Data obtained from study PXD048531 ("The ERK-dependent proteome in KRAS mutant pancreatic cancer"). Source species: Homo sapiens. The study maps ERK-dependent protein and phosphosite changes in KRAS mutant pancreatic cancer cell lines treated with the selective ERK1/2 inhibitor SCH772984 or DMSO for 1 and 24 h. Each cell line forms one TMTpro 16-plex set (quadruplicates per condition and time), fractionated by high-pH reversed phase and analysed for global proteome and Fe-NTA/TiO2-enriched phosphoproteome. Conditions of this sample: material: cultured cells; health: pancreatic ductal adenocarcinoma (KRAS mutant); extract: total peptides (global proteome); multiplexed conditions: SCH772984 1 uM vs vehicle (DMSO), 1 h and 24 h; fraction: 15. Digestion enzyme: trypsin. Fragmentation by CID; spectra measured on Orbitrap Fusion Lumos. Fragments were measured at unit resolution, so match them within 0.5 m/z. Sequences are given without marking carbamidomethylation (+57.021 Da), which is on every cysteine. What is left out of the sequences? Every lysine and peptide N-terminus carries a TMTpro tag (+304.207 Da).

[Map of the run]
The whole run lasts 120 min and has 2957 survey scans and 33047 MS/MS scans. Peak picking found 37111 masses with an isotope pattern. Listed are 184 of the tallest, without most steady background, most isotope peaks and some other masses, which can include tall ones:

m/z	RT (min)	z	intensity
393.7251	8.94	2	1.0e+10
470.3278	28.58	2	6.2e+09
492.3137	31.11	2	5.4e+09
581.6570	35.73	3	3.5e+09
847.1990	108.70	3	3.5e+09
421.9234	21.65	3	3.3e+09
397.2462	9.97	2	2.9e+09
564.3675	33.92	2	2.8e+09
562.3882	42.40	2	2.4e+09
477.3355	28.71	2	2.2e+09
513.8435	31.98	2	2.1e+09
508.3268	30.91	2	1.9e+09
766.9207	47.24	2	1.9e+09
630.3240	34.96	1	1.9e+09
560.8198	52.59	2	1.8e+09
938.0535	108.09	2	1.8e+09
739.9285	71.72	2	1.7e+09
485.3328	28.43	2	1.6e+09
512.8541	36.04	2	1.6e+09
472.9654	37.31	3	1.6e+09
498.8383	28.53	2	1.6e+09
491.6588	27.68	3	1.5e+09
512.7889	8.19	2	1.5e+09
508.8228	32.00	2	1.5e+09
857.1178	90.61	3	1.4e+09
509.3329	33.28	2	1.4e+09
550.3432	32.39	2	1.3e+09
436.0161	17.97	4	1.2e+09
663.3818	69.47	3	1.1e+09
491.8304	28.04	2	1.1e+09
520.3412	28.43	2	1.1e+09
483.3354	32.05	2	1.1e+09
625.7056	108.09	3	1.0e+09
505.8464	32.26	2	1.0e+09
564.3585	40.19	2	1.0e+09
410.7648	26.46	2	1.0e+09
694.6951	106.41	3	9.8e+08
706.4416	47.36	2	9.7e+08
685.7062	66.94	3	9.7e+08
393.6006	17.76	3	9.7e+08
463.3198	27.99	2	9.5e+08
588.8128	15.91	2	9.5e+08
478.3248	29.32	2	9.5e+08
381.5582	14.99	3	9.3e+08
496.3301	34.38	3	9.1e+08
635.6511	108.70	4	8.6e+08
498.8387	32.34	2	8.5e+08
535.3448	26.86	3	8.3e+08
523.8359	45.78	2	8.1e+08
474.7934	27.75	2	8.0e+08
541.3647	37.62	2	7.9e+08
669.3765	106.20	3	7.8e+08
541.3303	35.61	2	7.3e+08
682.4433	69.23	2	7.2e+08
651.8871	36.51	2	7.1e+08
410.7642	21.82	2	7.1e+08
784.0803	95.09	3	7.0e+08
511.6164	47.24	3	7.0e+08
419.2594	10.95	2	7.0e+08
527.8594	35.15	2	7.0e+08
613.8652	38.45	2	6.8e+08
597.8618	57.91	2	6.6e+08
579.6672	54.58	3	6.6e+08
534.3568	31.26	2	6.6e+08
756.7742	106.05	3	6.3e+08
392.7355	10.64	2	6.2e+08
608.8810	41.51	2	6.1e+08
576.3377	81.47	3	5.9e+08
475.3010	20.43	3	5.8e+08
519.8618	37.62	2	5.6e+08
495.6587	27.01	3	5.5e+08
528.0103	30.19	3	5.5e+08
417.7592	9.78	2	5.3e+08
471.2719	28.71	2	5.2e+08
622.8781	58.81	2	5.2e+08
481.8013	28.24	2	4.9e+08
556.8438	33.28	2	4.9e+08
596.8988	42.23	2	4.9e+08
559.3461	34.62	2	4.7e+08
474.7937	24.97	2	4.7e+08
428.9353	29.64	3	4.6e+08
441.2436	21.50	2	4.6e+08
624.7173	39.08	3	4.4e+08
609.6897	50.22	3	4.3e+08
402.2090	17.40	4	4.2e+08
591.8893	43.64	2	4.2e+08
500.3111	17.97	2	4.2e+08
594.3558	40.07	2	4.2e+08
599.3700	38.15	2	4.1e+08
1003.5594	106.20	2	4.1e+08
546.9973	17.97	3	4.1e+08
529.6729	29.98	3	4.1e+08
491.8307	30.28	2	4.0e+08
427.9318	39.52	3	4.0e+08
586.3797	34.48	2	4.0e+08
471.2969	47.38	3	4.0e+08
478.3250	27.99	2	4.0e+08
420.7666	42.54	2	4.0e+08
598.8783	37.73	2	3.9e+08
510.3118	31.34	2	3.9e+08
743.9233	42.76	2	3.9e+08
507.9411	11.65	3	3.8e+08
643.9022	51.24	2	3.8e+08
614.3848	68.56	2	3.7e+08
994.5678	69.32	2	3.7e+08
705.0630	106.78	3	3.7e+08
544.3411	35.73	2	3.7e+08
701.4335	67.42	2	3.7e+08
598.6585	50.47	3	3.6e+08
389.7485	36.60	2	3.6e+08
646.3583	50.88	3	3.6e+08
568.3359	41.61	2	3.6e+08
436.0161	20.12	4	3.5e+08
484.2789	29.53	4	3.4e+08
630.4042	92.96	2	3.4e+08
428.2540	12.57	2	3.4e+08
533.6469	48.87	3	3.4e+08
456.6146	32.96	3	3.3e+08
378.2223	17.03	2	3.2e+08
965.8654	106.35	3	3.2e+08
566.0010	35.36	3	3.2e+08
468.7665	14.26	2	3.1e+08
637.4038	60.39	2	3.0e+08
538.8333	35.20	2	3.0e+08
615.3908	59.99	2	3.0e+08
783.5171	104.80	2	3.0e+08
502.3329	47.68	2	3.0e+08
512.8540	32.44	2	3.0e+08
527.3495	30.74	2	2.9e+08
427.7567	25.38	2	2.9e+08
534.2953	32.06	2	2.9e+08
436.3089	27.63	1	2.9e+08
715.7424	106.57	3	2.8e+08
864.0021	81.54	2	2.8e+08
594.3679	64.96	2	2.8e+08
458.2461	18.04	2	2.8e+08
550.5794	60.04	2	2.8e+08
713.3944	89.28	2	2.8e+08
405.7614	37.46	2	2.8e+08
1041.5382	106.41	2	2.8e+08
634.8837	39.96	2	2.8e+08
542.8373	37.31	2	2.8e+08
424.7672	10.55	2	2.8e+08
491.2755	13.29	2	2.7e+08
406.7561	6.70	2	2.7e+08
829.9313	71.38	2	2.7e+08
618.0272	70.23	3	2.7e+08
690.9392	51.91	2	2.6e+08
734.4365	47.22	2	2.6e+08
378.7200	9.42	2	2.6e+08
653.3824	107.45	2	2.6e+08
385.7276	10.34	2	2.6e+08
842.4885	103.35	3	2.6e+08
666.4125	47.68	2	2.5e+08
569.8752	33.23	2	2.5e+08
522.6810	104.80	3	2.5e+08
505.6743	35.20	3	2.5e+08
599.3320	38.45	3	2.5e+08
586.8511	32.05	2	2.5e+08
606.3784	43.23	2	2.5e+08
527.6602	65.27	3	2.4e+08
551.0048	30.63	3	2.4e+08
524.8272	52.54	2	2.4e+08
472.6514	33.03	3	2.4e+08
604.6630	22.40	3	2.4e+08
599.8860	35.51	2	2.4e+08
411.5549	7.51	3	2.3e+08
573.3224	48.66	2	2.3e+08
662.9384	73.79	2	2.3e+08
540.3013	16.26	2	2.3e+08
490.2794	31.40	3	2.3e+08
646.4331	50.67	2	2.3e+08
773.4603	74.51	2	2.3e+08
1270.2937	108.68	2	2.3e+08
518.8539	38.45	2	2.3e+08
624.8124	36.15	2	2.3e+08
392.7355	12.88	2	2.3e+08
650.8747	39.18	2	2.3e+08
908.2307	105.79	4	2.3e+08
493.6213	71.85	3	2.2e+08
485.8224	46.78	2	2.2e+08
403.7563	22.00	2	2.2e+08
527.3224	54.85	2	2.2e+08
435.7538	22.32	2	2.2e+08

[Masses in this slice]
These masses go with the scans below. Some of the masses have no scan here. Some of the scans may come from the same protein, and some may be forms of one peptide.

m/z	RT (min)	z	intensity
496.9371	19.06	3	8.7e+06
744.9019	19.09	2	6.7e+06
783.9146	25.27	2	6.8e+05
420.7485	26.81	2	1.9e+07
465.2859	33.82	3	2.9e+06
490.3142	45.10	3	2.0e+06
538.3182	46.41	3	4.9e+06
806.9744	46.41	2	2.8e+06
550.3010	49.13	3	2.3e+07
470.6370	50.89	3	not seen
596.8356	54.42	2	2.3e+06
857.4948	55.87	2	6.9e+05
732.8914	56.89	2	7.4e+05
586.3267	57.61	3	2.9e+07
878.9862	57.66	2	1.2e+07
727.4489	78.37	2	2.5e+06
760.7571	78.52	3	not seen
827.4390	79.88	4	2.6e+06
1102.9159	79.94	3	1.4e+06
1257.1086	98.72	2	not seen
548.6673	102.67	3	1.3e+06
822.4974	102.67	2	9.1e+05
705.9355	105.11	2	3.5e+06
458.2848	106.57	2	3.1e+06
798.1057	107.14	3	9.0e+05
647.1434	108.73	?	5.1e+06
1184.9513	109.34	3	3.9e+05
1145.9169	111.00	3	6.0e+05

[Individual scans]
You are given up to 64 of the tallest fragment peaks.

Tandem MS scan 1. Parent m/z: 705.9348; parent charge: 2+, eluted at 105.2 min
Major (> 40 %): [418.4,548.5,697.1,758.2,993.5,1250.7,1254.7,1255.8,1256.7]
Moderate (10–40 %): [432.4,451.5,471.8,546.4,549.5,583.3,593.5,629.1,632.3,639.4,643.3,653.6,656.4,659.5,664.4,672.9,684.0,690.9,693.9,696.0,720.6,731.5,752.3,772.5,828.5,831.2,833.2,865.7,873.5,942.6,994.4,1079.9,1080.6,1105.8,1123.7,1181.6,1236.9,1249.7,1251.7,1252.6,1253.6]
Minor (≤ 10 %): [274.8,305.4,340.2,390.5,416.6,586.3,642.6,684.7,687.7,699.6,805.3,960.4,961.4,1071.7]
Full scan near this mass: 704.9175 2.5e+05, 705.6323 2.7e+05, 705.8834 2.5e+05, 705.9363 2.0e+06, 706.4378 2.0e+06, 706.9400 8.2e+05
Peptide call: LQILTSYLR
ID confidence: 99%
Source protein: G patch domain-containing protein 11 (GPATCH11, Q8N954)
Fragment assignments: precursor-H2O^2+ at 697.1; y8 at 993.5; b1 at 418.4; b3 at 659.5; b8 at 1236.9; y3 at 451.5; b4 at 772.5; y7 at 865.7; b2 at 546.4; b7-H2O at 1105.8; y6 at 752.3; b5 at 873.5; y5 at 639.4; y8 M+1 at 994.4; b6-H2O at 942.6; b7 at 1123.7; a1 at 390.5; b3-NH3 at 642.6

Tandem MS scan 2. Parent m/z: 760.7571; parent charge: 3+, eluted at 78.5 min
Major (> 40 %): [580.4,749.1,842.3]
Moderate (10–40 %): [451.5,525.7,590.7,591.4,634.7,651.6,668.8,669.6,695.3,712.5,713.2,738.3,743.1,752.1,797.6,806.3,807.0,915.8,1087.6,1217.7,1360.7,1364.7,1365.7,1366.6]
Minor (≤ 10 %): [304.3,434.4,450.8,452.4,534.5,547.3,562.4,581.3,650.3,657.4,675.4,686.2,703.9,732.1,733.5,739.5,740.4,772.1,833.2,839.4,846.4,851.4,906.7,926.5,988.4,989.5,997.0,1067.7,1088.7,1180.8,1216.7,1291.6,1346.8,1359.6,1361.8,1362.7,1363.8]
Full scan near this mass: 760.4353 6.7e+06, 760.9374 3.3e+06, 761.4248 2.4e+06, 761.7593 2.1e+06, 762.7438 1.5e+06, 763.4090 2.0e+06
Peptide call: TVYLQSALSSSTSAEK
ID confidence: 99%
Source protein: Etoposide-induced protein 2.4 homolog (EI24, O14681)
Fragment assignments: b14-H2O^2+ at 842.3; y2 at 580.4; y1 at 451.5; y3 at 651.6; y13^2+ at 807.0; b15^2+ at 915.8; y4 at 738.3; b11-H2O^2+ at 712.5; y2 M+1 at 581.3; y4 M+1 at 739.5; y1-NH3 at 434.4; b15-H2O^2+ at 906.7; b8 at 1180.8; b12^2+ at 772.1; y1 M+1 at 452.4; y2-H2O at 562.4; y6 at 926.5; b7 at 1067.7

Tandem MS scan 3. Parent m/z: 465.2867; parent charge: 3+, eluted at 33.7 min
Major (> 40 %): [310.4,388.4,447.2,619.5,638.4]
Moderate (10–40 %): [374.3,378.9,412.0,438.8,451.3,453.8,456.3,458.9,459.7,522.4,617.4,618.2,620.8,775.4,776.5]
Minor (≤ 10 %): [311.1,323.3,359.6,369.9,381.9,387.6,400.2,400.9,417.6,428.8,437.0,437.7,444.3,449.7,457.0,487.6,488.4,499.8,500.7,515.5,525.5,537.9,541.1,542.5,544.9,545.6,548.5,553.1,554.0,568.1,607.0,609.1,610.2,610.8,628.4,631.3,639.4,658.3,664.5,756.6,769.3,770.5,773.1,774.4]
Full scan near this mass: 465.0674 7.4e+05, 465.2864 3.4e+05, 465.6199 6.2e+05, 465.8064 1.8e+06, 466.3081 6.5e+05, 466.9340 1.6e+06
Peptide call: YGIHPAK
ID confidence: 70%
Source protein: von Willebrand factor A domain-containing protein 8 (VWA8, A3KMH1), if the peptide is right
Fragment assignments: y3 at 619.5; b4^2+ at 388.4; y3^2+ at 310.4; b3 at 638.4; b4 at 775.4; y1 at 451.3; precursor-H2O^3+ at 459.7; y2 at 522.4; b4 M+1 at 776.5; y4^2+ at 378.9; b3 M+1 at 639.4

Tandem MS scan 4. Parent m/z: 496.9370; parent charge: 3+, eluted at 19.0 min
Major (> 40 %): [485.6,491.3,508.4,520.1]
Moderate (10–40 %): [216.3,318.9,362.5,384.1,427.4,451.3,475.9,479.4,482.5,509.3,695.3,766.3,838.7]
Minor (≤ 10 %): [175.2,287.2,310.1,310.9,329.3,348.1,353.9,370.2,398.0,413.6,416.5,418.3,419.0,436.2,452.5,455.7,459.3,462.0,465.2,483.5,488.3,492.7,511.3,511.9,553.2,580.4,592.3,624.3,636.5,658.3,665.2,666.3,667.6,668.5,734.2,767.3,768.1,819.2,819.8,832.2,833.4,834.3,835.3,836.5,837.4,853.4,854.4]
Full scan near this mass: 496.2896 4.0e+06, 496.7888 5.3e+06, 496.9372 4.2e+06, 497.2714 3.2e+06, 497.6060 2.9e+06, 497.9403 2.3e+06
Peptide call: M(ox)DGAASQGK
ID confidence: 99%
Source protein: GTP-binding protein Rheb (RHEB, Q15382)
Fragment assignments: y2 at 508.4; b8^2+ at 520.1; b6^2+ at 427.4; b5^2+ at 384.1; b5 at 766.3; b7-H2O^2+ at 482.5; y1 at 451.3; y4^2+ at 362.5; y2 M+1 at 509.3; y3^2+ at 318.9; b4 at 695.3; y5^2+ at 398.0; y3 at 636.5; b5 M+1 at 767.3; b6 at 853.4; y1 M+1 at 452.5; b3 at 624.3; b6 M+1 at 854.4

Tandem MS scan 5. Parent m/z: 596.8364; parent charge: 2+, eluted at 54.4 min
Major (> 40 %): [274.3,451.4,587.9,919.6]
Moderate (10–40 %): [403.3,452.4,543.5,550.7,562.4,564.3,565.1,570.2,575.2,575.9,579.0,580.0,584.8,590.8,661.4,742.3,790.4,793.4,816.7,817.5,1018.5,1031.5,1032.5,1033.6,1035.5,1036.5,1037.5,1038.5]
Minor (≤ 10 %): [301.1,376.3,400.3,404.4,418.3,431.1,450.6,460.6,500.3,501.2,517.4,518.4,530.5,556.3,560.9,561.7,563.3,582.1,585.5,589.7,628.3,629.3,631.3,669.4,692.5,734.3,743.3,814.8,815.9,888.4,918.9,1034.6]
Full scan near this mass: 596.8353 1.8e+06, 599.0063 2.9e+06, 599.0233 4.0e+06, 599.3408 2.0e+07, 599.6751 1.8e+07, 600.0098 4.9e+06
Peptide call: AWVEEVR
ID confidence: 98%
Source protein: Nucleolar protein 10 (NOL10, Q9BSC4)
Fragment assignments: b5 at 919.6; precursor-H2O^2+ at 587.9; y2 at 274.3; b4 at 790.4; b3 at 661.4; y6 at 817.5; y3 at 403.3; b2 at 562.4; b6 at 1018.5; b1 at 376.3; y5 at 631.3; y3 M+1 at 404.4

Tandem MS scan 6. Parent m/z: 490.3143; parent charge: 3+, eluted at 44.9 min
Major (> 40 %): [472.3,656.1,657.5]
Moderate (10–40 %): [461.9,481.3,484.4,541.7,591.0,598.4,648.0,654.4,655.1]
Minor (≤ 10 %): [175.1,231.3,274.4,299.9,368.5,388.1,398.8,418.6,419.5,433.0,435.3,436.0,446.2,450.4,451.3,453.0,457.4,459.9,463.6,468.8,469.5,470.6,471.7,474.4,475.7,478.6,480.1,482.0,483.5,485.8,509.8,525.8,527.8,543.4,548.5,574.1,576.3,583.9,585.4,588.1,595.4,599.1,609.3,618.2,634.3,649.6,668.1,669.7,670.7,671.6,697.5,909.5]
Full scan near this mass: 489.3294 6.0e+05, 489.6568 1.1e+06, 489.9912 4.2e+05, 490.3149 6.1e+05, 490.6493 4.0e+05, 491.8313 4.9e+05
Peptide call: RVPGVAPTLVR
ID confidence: 95%
Source protein: Wilms tumor protein (WT1, P19544)
Fragment assignments: b3 at 657.5; y6 at 656.1; b10^2+ at 648.0; b9^2+ at 598.4; b8^2+ at 541.7; precursor-H2O^3+ at 484.4; y1 at 175.1; y5 at 585.4; y9 at 909.5

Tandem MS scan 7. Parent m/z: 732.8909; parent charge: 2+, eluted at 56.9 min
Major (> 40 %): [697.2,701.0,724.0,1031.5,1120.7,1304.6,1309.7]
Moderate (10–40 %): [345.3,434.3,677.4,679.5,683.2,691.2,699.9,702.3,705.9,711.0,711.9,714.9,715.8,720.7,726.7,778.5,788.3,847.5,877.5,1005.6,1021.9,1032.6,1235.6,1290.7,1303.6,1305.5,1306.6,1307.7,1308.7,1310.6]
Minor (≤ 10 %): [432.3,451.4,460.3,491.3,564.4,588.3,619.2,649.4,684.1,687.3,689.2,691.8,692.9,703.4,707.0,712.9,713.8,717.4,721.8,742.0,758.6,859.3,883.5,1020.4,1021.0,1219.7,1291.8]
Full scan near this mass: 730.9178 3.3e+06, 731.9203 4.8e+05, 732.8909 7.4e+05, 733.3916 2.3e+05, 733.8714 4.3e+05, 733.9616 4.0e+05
Peptide call: EGWTVQDVAR
ID confidence: 99%
Source protein: Paraneoplastic antigen Ma1 (PNMA1, Q8ND90)
Fragment assignments: precursor-H2O^2+ at 724.0; b7 at 1120.7; y9 at 1031.5; y3 at 345.3; b1 at 434.3; b3 at 677.4; b5 at 877.5; y7 at 788.3; b6 at 1005.6; b9 at 1290.7; b4 at 778.5; y9 M+1 at 1032.6; y5 at 588.3; b2 at 491.3; b8 at 1219.7; y6 at 687.3; y4 at 460.3; a3 at 649.4; b9 M+1 at 1291.8

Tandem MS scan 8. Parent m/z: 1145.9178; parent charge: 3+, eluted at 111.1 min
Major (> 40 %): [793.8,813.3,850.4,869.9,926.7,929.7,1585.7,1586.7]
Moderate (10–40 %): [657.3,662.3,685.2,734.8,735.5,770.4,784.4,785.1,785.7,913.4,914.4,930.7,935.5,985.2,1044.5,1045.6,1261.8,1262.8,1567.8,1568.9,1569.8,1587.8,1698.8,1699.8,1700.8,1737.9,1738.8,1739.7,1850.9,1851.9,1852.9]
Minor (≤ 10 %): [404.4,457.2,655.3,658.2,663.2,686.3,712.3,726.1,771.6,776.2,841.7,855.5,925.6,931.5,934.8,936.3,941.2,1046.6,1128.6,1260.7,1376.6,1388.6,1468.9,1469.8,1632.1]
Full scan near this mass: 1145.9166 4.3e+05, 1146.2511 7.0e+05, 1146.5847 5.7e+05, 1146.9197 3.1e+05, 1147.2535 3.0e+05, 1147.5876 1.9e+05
Peptide call: VSFFQPDDEVVGILPLDSEDPGLCEVVR
ID confidence: 90%
Source protein: Quinone oxidoreductase-like protein 1 (CRYZL1, O95825)
Fragment assignments: y15^2+ at 850.4; y8 at 929.7; y14^2+ at 793.8; y14 at 1585.7; b5 at 913.4; y17-NH3 at 1851.9; b13 M+1 at 1738.8; b5 M+1 at 914.4; b13 at 1737.9; y17-NH3 M+1 at 1852.9; y9 at 1044.5; y14-H2O^2+ or b11^2+ at 784.4; b11 at 1567.8; y5 at 662.3; y8 M+1 at 930.7; y15 at 1698.8; b14 at 1850.9; b10 at 1468.9; b10 M+1 at 1469.8; y5 M+1 at 663.2; y11 at 1260.7; b5^2+ at 457.2; b1 at 404.4

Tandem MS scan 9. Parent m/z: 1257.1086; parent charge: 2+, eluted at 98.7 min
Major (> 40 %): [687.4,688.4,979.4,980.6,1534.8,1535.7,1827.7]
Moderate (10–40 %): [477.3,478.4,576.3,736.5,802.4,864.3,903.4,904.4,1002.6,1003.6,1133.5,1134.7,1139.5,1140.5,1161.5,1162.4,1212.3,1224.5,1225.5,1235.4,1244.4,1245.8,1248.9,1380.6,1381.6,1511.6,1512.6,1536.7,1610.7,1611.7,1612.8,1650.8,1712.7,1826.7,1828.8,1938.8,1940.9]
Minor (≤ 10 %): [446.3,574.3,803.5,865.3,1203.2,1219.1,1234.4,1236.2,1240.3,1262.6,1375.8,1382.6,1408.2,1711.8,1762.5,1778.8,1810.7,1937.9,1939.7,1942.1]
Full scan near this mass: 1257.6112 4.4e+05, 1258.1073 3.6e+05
Peptide call: GDVCQDCIQMVTDIQTAVR
ID confidence: 99%
Source protein: Prosaposin (PSAP, P07602)
Fragment assignments: b6 at 979.4; y6 at 687.4; y13 at 1534.8; y6 M+1 at 688.4; b6 M+1 at 980.6; y8 at 903.4; b2 at 477.3; precursor-NH3^2+ at 1248.9; y10 at 1133.5; b13 at 1826.7; b7 at 1139.5; b11 at 1610.7; b9 at 1380.6; y9 at 1002.6; y7 at 802.4; b9 M+1 at 1381.6; b10 at 1511.6; b10 M+1 at 1512.6; b3 at 576.3; b8-NH3 at 1235.4; b7 M+1 at 1140.5; a8 at 1224.5; b2 M+1 at 478.4; b5 at 864.3; b4 at 736.5; y5 at 574.3; y16 at 1937.9; b5 M+1 at 865.3; y7 M+1 at 803.5; b12 at 1711.8; b8-H2O at 1234.4; y4 at 446.3

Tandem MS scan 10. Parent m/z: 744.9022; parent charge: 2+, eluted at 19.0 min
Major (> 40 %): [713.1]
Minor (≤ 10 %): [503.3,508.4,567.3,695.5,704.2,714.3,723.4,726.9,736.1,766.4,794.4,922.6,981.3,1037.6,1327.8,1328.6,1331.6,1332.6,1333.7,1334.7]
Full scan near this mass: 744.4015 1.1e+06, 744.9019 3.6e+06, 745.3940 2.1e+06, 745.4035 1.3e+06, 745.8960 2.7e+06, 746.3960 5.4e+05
Peptide call: M(ox)DGAASQGK
ID confidence: 99%
Source protein: GTP-binding protein Rheb (RHEB, Q15382)
Fragment assignments: y7 at 922.6; b2 at 567.3; precursor-H2O^2+ at 736.1; y2 at 508.4; b5 at 766.4

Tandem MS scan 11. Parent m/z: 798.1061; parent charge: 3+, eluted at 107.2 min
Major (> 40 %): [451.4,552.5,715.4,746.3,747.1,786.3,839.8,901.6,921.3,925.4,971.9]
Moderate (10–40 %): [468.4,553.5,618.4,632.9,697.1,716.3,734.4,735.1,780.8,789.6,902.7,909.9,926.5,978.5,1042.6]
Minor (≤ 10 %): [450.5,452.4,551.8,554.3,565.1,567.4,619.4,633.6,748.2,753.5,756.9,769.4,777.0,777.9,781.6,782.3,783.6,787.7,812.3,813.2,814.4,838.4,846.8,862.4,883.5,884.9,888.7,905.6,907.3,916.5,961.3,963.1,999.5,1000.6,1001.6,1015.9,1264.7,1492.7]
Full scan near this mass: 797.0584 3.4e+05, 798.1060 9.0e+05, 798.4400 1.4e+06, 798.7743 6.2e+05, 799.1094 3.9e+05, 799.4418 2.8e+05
Peptide call: GSFSEIPELQVWYTK
ID confidence: 99%
Source protein: Galactocerebrosidase (GALC, P54803)
Fragment assignments: b11^2+ at 746.3; b12^2+ at 839.8; b13^2+ at 921.3; b14^2+ at 971.9; y1 at 451.4; b6 at 925.4; y2 at 552.5; y4 at 901.6; y3 at 715.4; b10^2+ at 697.1; y4 M+1 at 902.7; b6 M+1 at 926.5; y3 M+1 at 716.3; y2 M+1 at 553.5; b9^2+ at 632.9; y9^2+ at 734.4; y4-H2O at 883.5; b8-H2O^2+ at 567.4; y1 M+1 at 452.4; y5 at 1000.6; b9 at 1264.7; y5 M+1 at 1001.6; b5 at 812.3

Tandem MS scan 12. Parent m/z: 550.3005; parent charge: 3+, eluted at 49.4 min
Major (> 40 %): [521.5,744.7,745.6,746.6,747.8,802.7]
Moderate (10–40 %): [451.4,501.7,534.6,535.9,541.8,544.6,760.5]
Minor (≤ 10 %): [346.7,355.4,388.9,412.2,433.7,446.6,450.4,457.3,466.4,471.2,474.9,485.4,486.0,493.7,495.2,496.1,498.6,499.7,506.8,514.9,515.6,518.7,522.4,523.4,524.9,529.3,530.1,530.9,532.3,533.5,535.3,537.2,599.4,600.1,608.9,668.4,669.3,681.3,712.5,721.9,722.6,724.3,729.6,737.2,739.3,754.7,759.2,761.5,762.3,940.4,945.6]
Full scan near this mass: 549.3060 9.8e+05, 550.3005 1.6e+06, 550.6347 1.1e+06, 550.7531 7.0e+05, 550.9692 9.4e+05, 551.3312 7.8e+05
Peptide call: QFEETQMK
ID confidence: 35%
Source protein: Zinc finger and BTB domain-containing protein 7C (ZBTB7C, A1YPR0), if the peptide is right
Fragment assignments: precursor-H2O^3+ at 544.6; b6^2+ at 534.6; y1 at 451.4; b7^2+ or y7-H2O^2+ at 600.1; y6^2+ at 535.3

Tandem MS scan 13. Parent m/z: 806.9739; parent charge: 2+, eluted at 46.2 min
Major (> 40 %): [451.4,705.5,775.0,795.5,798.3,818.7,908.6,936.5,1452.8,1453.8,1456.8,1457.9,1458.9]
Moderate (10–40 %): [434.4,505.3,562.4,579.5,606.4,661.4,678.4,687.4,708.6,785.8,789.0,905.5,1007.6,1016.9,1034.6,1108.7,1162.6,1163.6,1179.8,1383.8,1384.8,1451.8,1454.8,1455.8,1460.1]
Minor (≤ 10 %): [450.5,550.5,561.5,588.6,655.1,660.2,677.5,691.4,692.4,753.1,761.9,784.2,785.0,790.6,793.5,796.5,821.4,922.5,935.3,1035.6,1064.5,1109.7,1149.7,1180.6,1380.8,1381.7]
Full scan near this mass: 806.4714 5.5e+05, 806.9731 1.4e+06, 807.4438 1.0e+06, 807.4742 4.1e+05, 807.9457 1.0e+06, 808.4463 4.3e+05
Peptide call: EATVISEQK
ID confidence: 99%
Source protein: Serum response factor-binding protein 1 (SRFBP1, Q8NEF9)
Fragment assignments: precursor-H2O^2+ at 798.3; y4 at 795.5; y5 at 908.6; b4 at 705.5; y1 at 451.4; y2 at 579.5; b1 at 434.4; y8 at 1179.8; b3 at 606.4; b7 at 1034.6; y7 at 1108.7; y6 at 1007.6; b8 at 1162.6; b4-H2O at 687.4; b2 at 505.3; y3 at 708.6; b6 at 905.5; y2-NH3 at 562.4; y8 M+1 at 1180.6; y4 M+1 at 796.5; a4 at 677.5; b7 M+1 at 1035.6; a5 at 790.6; y2-H2O at 561.5; y3-NH3 at 691.4; y7 M+1 at 1109.7

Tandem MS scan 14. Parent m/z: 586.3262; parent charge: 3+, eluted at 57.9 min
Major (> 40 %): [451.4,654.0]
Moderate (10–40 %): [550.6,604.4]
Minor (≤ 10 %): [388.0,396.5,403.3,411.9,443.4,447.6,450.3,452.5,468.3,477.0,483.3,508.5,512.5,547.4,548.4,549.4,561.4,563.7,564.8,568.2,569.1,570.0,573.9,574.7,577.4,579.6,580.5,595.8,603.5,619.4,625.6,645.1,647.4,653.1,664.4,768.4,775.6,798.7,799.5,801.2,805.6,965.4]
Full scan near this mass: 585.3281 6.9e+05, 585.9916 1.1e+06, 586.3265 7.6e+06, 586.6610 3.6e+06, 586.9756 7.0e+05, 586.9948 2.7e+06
Peptide call: GSAVWCQNVK
ID confidence: 99%
Source protein: Prosaposin (PSAP, P07602)
Fragment assignments: b9^2+ at 654.0; y1 at 451.4; b8^2+ at 604.4; y2 at 550.6; precursor-H2O^3+ at 580.5; b5 at 805.6; b6^2+ at 483.3; y6^2+ at 570.0; y5^2+ at 477.0; b7^2+ at 547.4; b5^2+ at 403.3; y3 at 664.4; b6 at 965.4; y1 M+1 at 452.5

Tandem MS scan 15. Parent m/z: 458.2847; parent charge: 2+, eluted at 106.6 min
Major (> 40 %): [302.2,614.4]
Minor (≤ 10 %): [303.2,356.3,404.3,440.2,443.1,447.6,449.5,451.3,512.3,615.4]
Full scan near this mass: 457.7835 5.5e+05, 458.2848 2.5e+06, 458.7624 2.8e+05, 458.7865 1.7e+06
Peptide call: not identified

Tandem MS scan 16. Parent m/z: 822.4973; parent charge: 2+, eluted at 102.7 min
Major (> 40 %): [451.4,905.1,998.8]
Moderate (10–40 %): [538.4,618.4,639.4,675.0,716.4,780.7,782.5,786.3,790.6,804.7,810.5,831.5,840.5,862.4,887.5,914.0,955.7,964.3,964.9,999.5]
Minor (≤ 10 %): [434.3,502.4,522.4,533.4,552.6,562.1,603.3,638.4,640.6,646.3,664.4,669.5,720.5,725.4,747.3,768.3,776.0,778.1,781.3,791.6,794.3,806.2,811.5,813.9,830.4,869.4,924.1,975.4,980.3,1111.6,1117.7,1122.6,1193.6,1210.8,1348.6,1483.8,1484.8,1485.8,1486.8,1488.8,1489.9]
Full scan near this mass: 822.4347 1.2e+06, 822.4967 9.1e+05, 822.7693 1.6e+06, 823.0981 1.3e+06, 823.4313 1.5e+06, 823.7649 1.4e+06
Peptide call: EVLTDIFAK
ID confidence: 99%
Source protein: Mediator of RNA polymerase II transcription subunit 24 (MED24, O75448)
Fragment assignments: y1 at 451.4; y6 at 998.8; b5 at 862.4; y4 at 782.5; a3 at 618.4; y7 at 1111.6; b7 at 1122.6; b6 at 975.4; y3 at 669.5; y2 at 522.4; b2 at 533.4; b3 at 646.3; y8 at 1210.8; b4 at 747.3

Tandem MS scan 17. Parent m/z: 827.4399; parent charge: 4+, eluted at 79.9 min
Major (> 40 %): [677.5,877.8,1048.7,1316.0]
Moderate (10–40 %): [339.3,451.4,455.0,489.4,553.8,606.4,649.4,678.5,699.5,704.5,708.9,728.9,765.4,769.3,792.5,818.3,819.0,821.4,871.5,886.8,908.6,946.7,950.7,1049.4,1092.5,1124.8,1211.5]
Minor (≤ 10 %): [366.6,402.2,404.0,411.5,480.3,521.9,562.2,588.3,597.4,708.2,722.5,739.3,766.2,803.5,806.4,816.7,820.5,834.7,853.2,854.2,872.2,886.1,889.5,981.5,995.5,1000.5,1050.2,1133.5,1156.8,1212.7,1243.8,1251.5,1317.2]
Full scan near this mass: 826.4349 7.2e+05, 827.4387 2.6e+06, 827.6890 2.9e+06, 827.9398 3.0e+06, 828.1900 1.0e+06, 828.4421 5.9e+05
Peptide call: SASVTASSESPVEIQNPYLHVEPEK
ID confidence: 99%
Source protein: Apoptosis-stimulating of p53 protein 2 (TP53BP2, Q13625)
Fragment assignments: y3 at 677.5; b22^2+ at 1316.0; y15^2+ at 1048.7; y15^3+ at 699.5; y3^2+ at 339.3; y16^2+ at 1092.5; b10^2+ at 606.4; y13^2+ at 950.7; b13^2+ at 769.3; b16^2+ at 946.7; b10 at 1211.5; b4 at 649.4; y3 M+1 at 678.5; b12^2+ at 704.5; y1 at 451.4; b7^2+ at 455.0; b6 at 821.4; b7 at 908.6; y4 at 806.4; b14-H2O^2+ at 816.7; b21^2+ at 1251.5; b15^2+ at 889.5; y17^2+ at 1156.8; b10 M+1 at 1212.7; b6-H2O at 803.5; y6^2+ at 521.9; y4^2+ at 404.0; y12^2+ at 886.1; y19^2+ at 1243.8; b8 at 995.5

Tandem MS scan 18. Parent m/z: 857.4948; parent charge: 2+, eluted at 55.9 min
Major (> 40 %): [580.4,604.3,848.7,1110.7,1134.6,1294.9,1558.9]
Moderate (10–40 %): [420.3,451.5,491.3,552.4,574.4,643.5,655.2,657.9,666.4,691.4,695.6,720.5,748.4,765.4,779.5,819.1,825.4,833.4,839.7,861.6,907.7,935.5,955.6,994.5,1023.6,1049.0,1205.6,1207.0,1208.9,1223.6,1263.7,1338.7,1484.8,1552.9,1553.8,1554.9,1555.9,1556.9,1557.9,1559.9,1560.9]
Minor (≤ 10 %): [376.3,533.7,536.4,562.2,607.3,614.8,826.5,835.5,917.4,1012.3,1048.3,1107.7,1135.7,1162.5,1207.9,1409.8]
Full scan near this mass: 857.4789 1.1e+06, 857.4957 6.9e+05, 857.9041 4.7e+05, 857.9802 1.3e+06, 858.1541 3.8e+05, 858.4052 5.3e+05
Peptide call: ACALSQINTK
ID confidence: 99%
Source protein: Quinone oxidoreductase-like protein 1 (CRYZL1, O95825)
Fragment assignments: precursor-H2O^2+ at 848.7; a8 at 1134.6; y1 at 451.5; y3 at 666.4; y6 at 994.5; b4 at 720.5; b9 at 1263.7; y4 at 779.5; b6 at 935.5; y9 at 1338.7; y5 at 907.7; y2 at 552.4; b3 at 607.3; y7 at 1107.7; b2 at 536.4; b8 at 1162.5; b6-H2O at 917.4; b1 at 376.3

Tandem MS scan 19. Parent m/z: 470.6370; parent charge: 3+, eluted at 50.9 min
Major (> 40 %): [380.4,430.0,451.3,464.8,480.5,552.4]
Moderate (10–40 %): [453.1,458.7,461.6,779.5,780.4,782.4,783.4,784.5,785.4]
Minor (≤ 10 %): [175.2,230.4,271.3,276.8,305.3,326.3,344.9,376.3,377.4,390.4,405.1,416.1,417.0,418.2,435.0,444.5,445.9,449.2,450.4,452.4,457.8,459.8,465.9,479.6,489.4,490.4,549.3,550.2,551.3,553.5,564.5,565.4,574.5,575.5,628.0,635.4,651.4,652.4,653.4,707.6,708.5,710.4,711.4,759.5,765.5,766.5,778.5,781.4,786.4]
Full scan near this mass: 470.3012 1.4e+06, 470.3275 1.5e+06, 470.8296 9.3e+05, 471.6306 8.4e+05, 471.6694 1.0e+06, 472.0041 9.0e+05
Peptide call: IAAQAVTK
ID confidence: 90%
Source protein: GTPase IMAP family member 7 (GIMAP7, Q8NHV1)
Fragment assignments: b6^2+ at 430.0; precursor-H2O^3+ at 464.8; b7^2+ at 480.5; y2 at 552.4; b5^2+ at 380.4; y1 at 451.3; y6^2+ at 461.6; y3 at 651.4; b4^2+ at 344.9; b2 at 489.4; y1 M+1 at 452.4; y2 M+1 at 553.5; b5 at 759.5; b1 at 418.2; a1 at 390.4; b2 M+1 at 490.4

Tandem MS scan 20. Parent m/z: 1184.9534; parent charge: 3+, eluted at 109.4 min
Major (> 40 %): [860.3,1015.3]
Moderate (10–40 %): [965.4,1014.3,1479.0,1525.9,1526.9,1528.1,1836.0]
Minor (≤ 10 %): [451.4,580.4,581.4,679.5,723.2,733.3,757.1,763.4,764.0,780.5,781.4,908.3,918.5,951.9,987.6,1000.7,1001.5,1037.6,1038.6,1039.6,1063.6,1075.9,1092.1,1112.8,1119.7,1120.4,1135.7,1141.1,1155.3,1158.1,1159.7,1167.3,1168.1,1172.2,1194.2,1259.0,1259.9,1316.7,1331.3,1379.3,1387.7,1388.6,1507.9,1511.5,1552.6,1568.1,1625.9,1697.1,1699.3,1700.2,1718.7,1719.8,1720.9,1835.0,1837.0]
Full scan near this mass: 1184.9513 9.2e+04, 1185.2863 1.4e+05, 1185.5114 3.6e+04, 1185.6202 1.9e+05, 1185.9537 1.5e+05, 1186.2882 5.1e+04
Peptide call: DISILQCHGDCDPLVPLMFGSLTVEK
ID confidence: 90%
Source protein: Acyl-protein thioesterase 1 (LYPLA1, O75608)
Fragment assignments: b12^2+ or y20^3+ at 860.3; b14^2+ at 965.4; y11 at 1525.9; b15^2+ at 1014.3; b24-NH3^2+ at 1479.0; y7 at 1037.6; y4 at 780.5; y2 at 580.4; b12 at 1718.7; y7 M+1 at 1038.6; b12 M+1 at 1719.8; y3 at 679.5; y14 at 1835.0; y1 at 451.4; b17^2+ at 1119.7; y11-H2O at 1507.9; b13^2+ at 908.3; y4 M+1 at 781.4; b4 at 733.3; y2 M+1 at 581.4

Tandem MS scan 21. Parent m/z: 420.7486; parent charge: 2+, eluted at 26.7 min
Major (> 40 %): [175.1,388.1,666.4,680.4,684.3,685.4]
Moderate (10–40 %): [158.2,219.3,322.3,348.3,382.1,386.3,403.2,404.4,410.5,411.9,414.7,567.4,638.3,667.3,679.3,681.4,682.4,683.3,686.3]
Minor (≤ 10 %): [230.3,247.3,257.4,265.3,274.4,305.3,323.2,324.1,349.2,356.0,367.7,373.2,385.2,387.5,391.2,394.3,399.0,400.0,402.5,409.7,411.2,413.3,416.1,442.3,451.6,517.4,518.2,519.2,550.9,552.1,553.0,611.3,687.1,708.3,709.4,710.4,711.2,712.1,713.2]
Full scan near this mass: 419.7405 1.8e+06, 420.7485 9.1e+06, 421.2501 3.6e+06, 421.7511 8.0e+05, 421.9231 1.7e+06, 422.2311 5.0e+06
Peptide call: unknown

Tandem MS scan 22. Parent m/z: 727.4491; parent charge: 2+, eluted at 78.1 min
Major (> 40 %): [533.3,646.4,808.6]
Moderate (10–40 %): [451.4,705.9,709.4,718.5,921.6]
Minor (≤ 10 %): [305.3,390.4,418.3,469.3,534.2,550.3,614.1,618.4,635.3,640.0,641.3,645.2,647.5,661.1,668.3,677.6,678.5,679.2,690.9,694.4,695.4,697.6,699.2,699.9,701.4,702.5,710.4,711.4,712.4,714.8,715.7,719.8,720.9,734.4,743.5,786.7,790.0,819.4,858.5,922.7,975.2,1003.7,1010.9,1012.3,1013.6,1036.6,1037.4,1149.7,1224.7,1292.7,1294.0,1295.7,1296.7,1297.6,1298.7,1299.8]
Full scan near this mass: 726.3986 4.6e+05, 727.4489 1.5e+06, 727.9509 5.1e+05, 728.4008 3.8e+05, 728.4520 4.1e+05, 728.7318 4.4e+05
Peptide call: LDLPPYK
ID confidence: 99%
Source protein: E3 ubiquitin-protein ligase Itchy homolog (ITCH, Q96J02) (or a close relative)
Fragment assignments: y4 at 808.6; b3 at 646.4; b2 at 533.3; y5 at 921.6; precursor-H2O^2+ at 718.5; y1 at 451.4; b1 at 418.3; y3 at 711.4; y6 at 1036.6; b3 M+1 at 647.5; b2 M+1 at 534.2; y3-NH3 at 694.4; b6 at 1003.7; b4 at 743.5; y5 M+1 at 922.7; a3 at 618.4; y3-NH3 M+1 at 695.4; y3 M+1 at 712.4; a1 at 390.4

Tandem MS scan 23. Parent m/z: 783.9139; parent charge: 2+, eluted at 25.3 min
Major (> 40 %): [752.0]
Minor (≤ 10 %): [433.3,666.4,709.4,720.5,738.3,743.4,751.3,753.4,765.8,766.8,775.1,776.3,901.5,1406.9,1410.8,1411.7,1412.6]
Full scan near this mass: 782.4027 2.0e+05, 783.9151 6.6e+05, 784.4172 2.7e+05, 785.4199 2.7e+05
Peptide call: QQQLVSGM(ox)AER
ID confidence: 90%
Source protein: Formin-binding protein 4 (FNBP4, Q8N3X1)
Fragment assignments: precursor-H2O^2+ at 775.1; b5 at 901.5; b1 at 433.3

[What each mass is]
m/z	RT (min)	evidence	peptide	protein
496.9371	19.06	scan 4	M(ox)DGAASQGK	RHEB
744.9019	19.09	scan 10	M(ox)DGAASQGK	RHEB
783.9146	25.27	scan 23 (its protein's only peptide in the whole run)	QQQLVSGM(ox)AER	FNBP4 (rests on one peptide)
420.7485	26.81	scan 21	not assigned	-
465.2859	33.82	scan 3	YGIHPAK (uncertain)	VWA8, if the peptide is right
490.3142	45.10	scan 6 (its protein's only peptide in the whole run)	RVPGVAPTLVR	WT1 (rests on one peptide)
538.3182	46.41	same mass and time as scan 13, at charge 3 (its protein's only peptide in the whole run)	EATVISEQK	SRFBP1 (rests on one peptide)
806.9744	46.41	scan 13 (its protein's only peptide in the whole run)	EATVISEQK	SRFBP1 (rests on one peptide)
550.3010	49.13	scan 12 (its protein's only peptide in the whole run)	QFEETQMK (only a guess)	ZBTB7C, if the peptide is right (rests on one peptide)
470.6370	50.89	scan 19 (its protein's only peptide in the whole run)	IAAQAVTK	GIMAP7 (rests on one peptide)
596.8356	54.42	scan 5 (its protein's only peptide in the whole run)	AWVEEVR	NOL10 (rests on one peptide)
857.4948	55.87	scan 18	ACALSQINTK	CRYZL1
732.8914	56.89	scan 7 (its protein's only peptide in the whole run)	EGWTVQDVAR	PNMA1 (rests on one peptide)
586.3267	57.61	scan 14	GSAVWCQNVK	PSAP
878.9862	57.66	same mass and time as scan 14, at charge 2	GSAVWCQNVK	PSAP
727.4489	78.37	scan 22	LDLPPYK	ITCH (or a close relative)
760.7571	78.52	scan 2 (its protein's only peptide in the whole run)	TVYLQSALSSSTSAEK	EI24 (rests on one peptide)
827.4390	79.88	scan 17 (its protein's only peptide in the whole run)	SASVTASSESPVEIQNPYLHVEPEK	TP53BP2 (rests on one peptide)
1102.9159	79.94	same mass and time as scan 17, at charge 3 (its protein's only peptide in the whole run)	SASVTASSESPVEIQNPYLHVEPEK	TP53BP2 (rests on one peptide)
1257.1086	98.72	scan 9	GDVCQDCIQMVTDIQTAVR	PSAP
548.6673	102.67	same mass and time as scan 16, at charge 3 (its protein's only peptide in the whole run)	EVLTDIFAK	MED24 (rests on one peptide)
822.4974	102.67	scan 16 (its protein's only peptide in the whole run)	EVLTDIFAK	MED24 (rests on one peptide)
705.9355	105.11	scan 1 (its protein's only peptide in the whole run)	LQILTSYLR	GPATCH11 (rests on one peptide)
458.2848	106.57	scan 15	not assigned	-
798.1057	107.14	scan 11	GSFSEIPELQVWYTK	GALC
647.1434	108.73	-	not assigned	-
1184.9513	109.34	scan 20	DISILQCHGDCDPLVPLMFGSLTVEK	LYPLA1
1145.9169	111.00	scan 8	VSFFQPDDEVVGILPLDSEDPGLCEVVR	CRYZL1

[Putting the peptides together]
- Scans 8 and 18: 2 peptides of Quinone oxidoreductase-like protein 1 (CRYZL1, O95825). These scans cover residues 39-48 and 77-104 of its 349 residues.
- Scans 9 and 14: 2 peptides of Prosaposin (PSAP, P07602). These scans cover residues 28-37 and 195-213 of its 524 residues.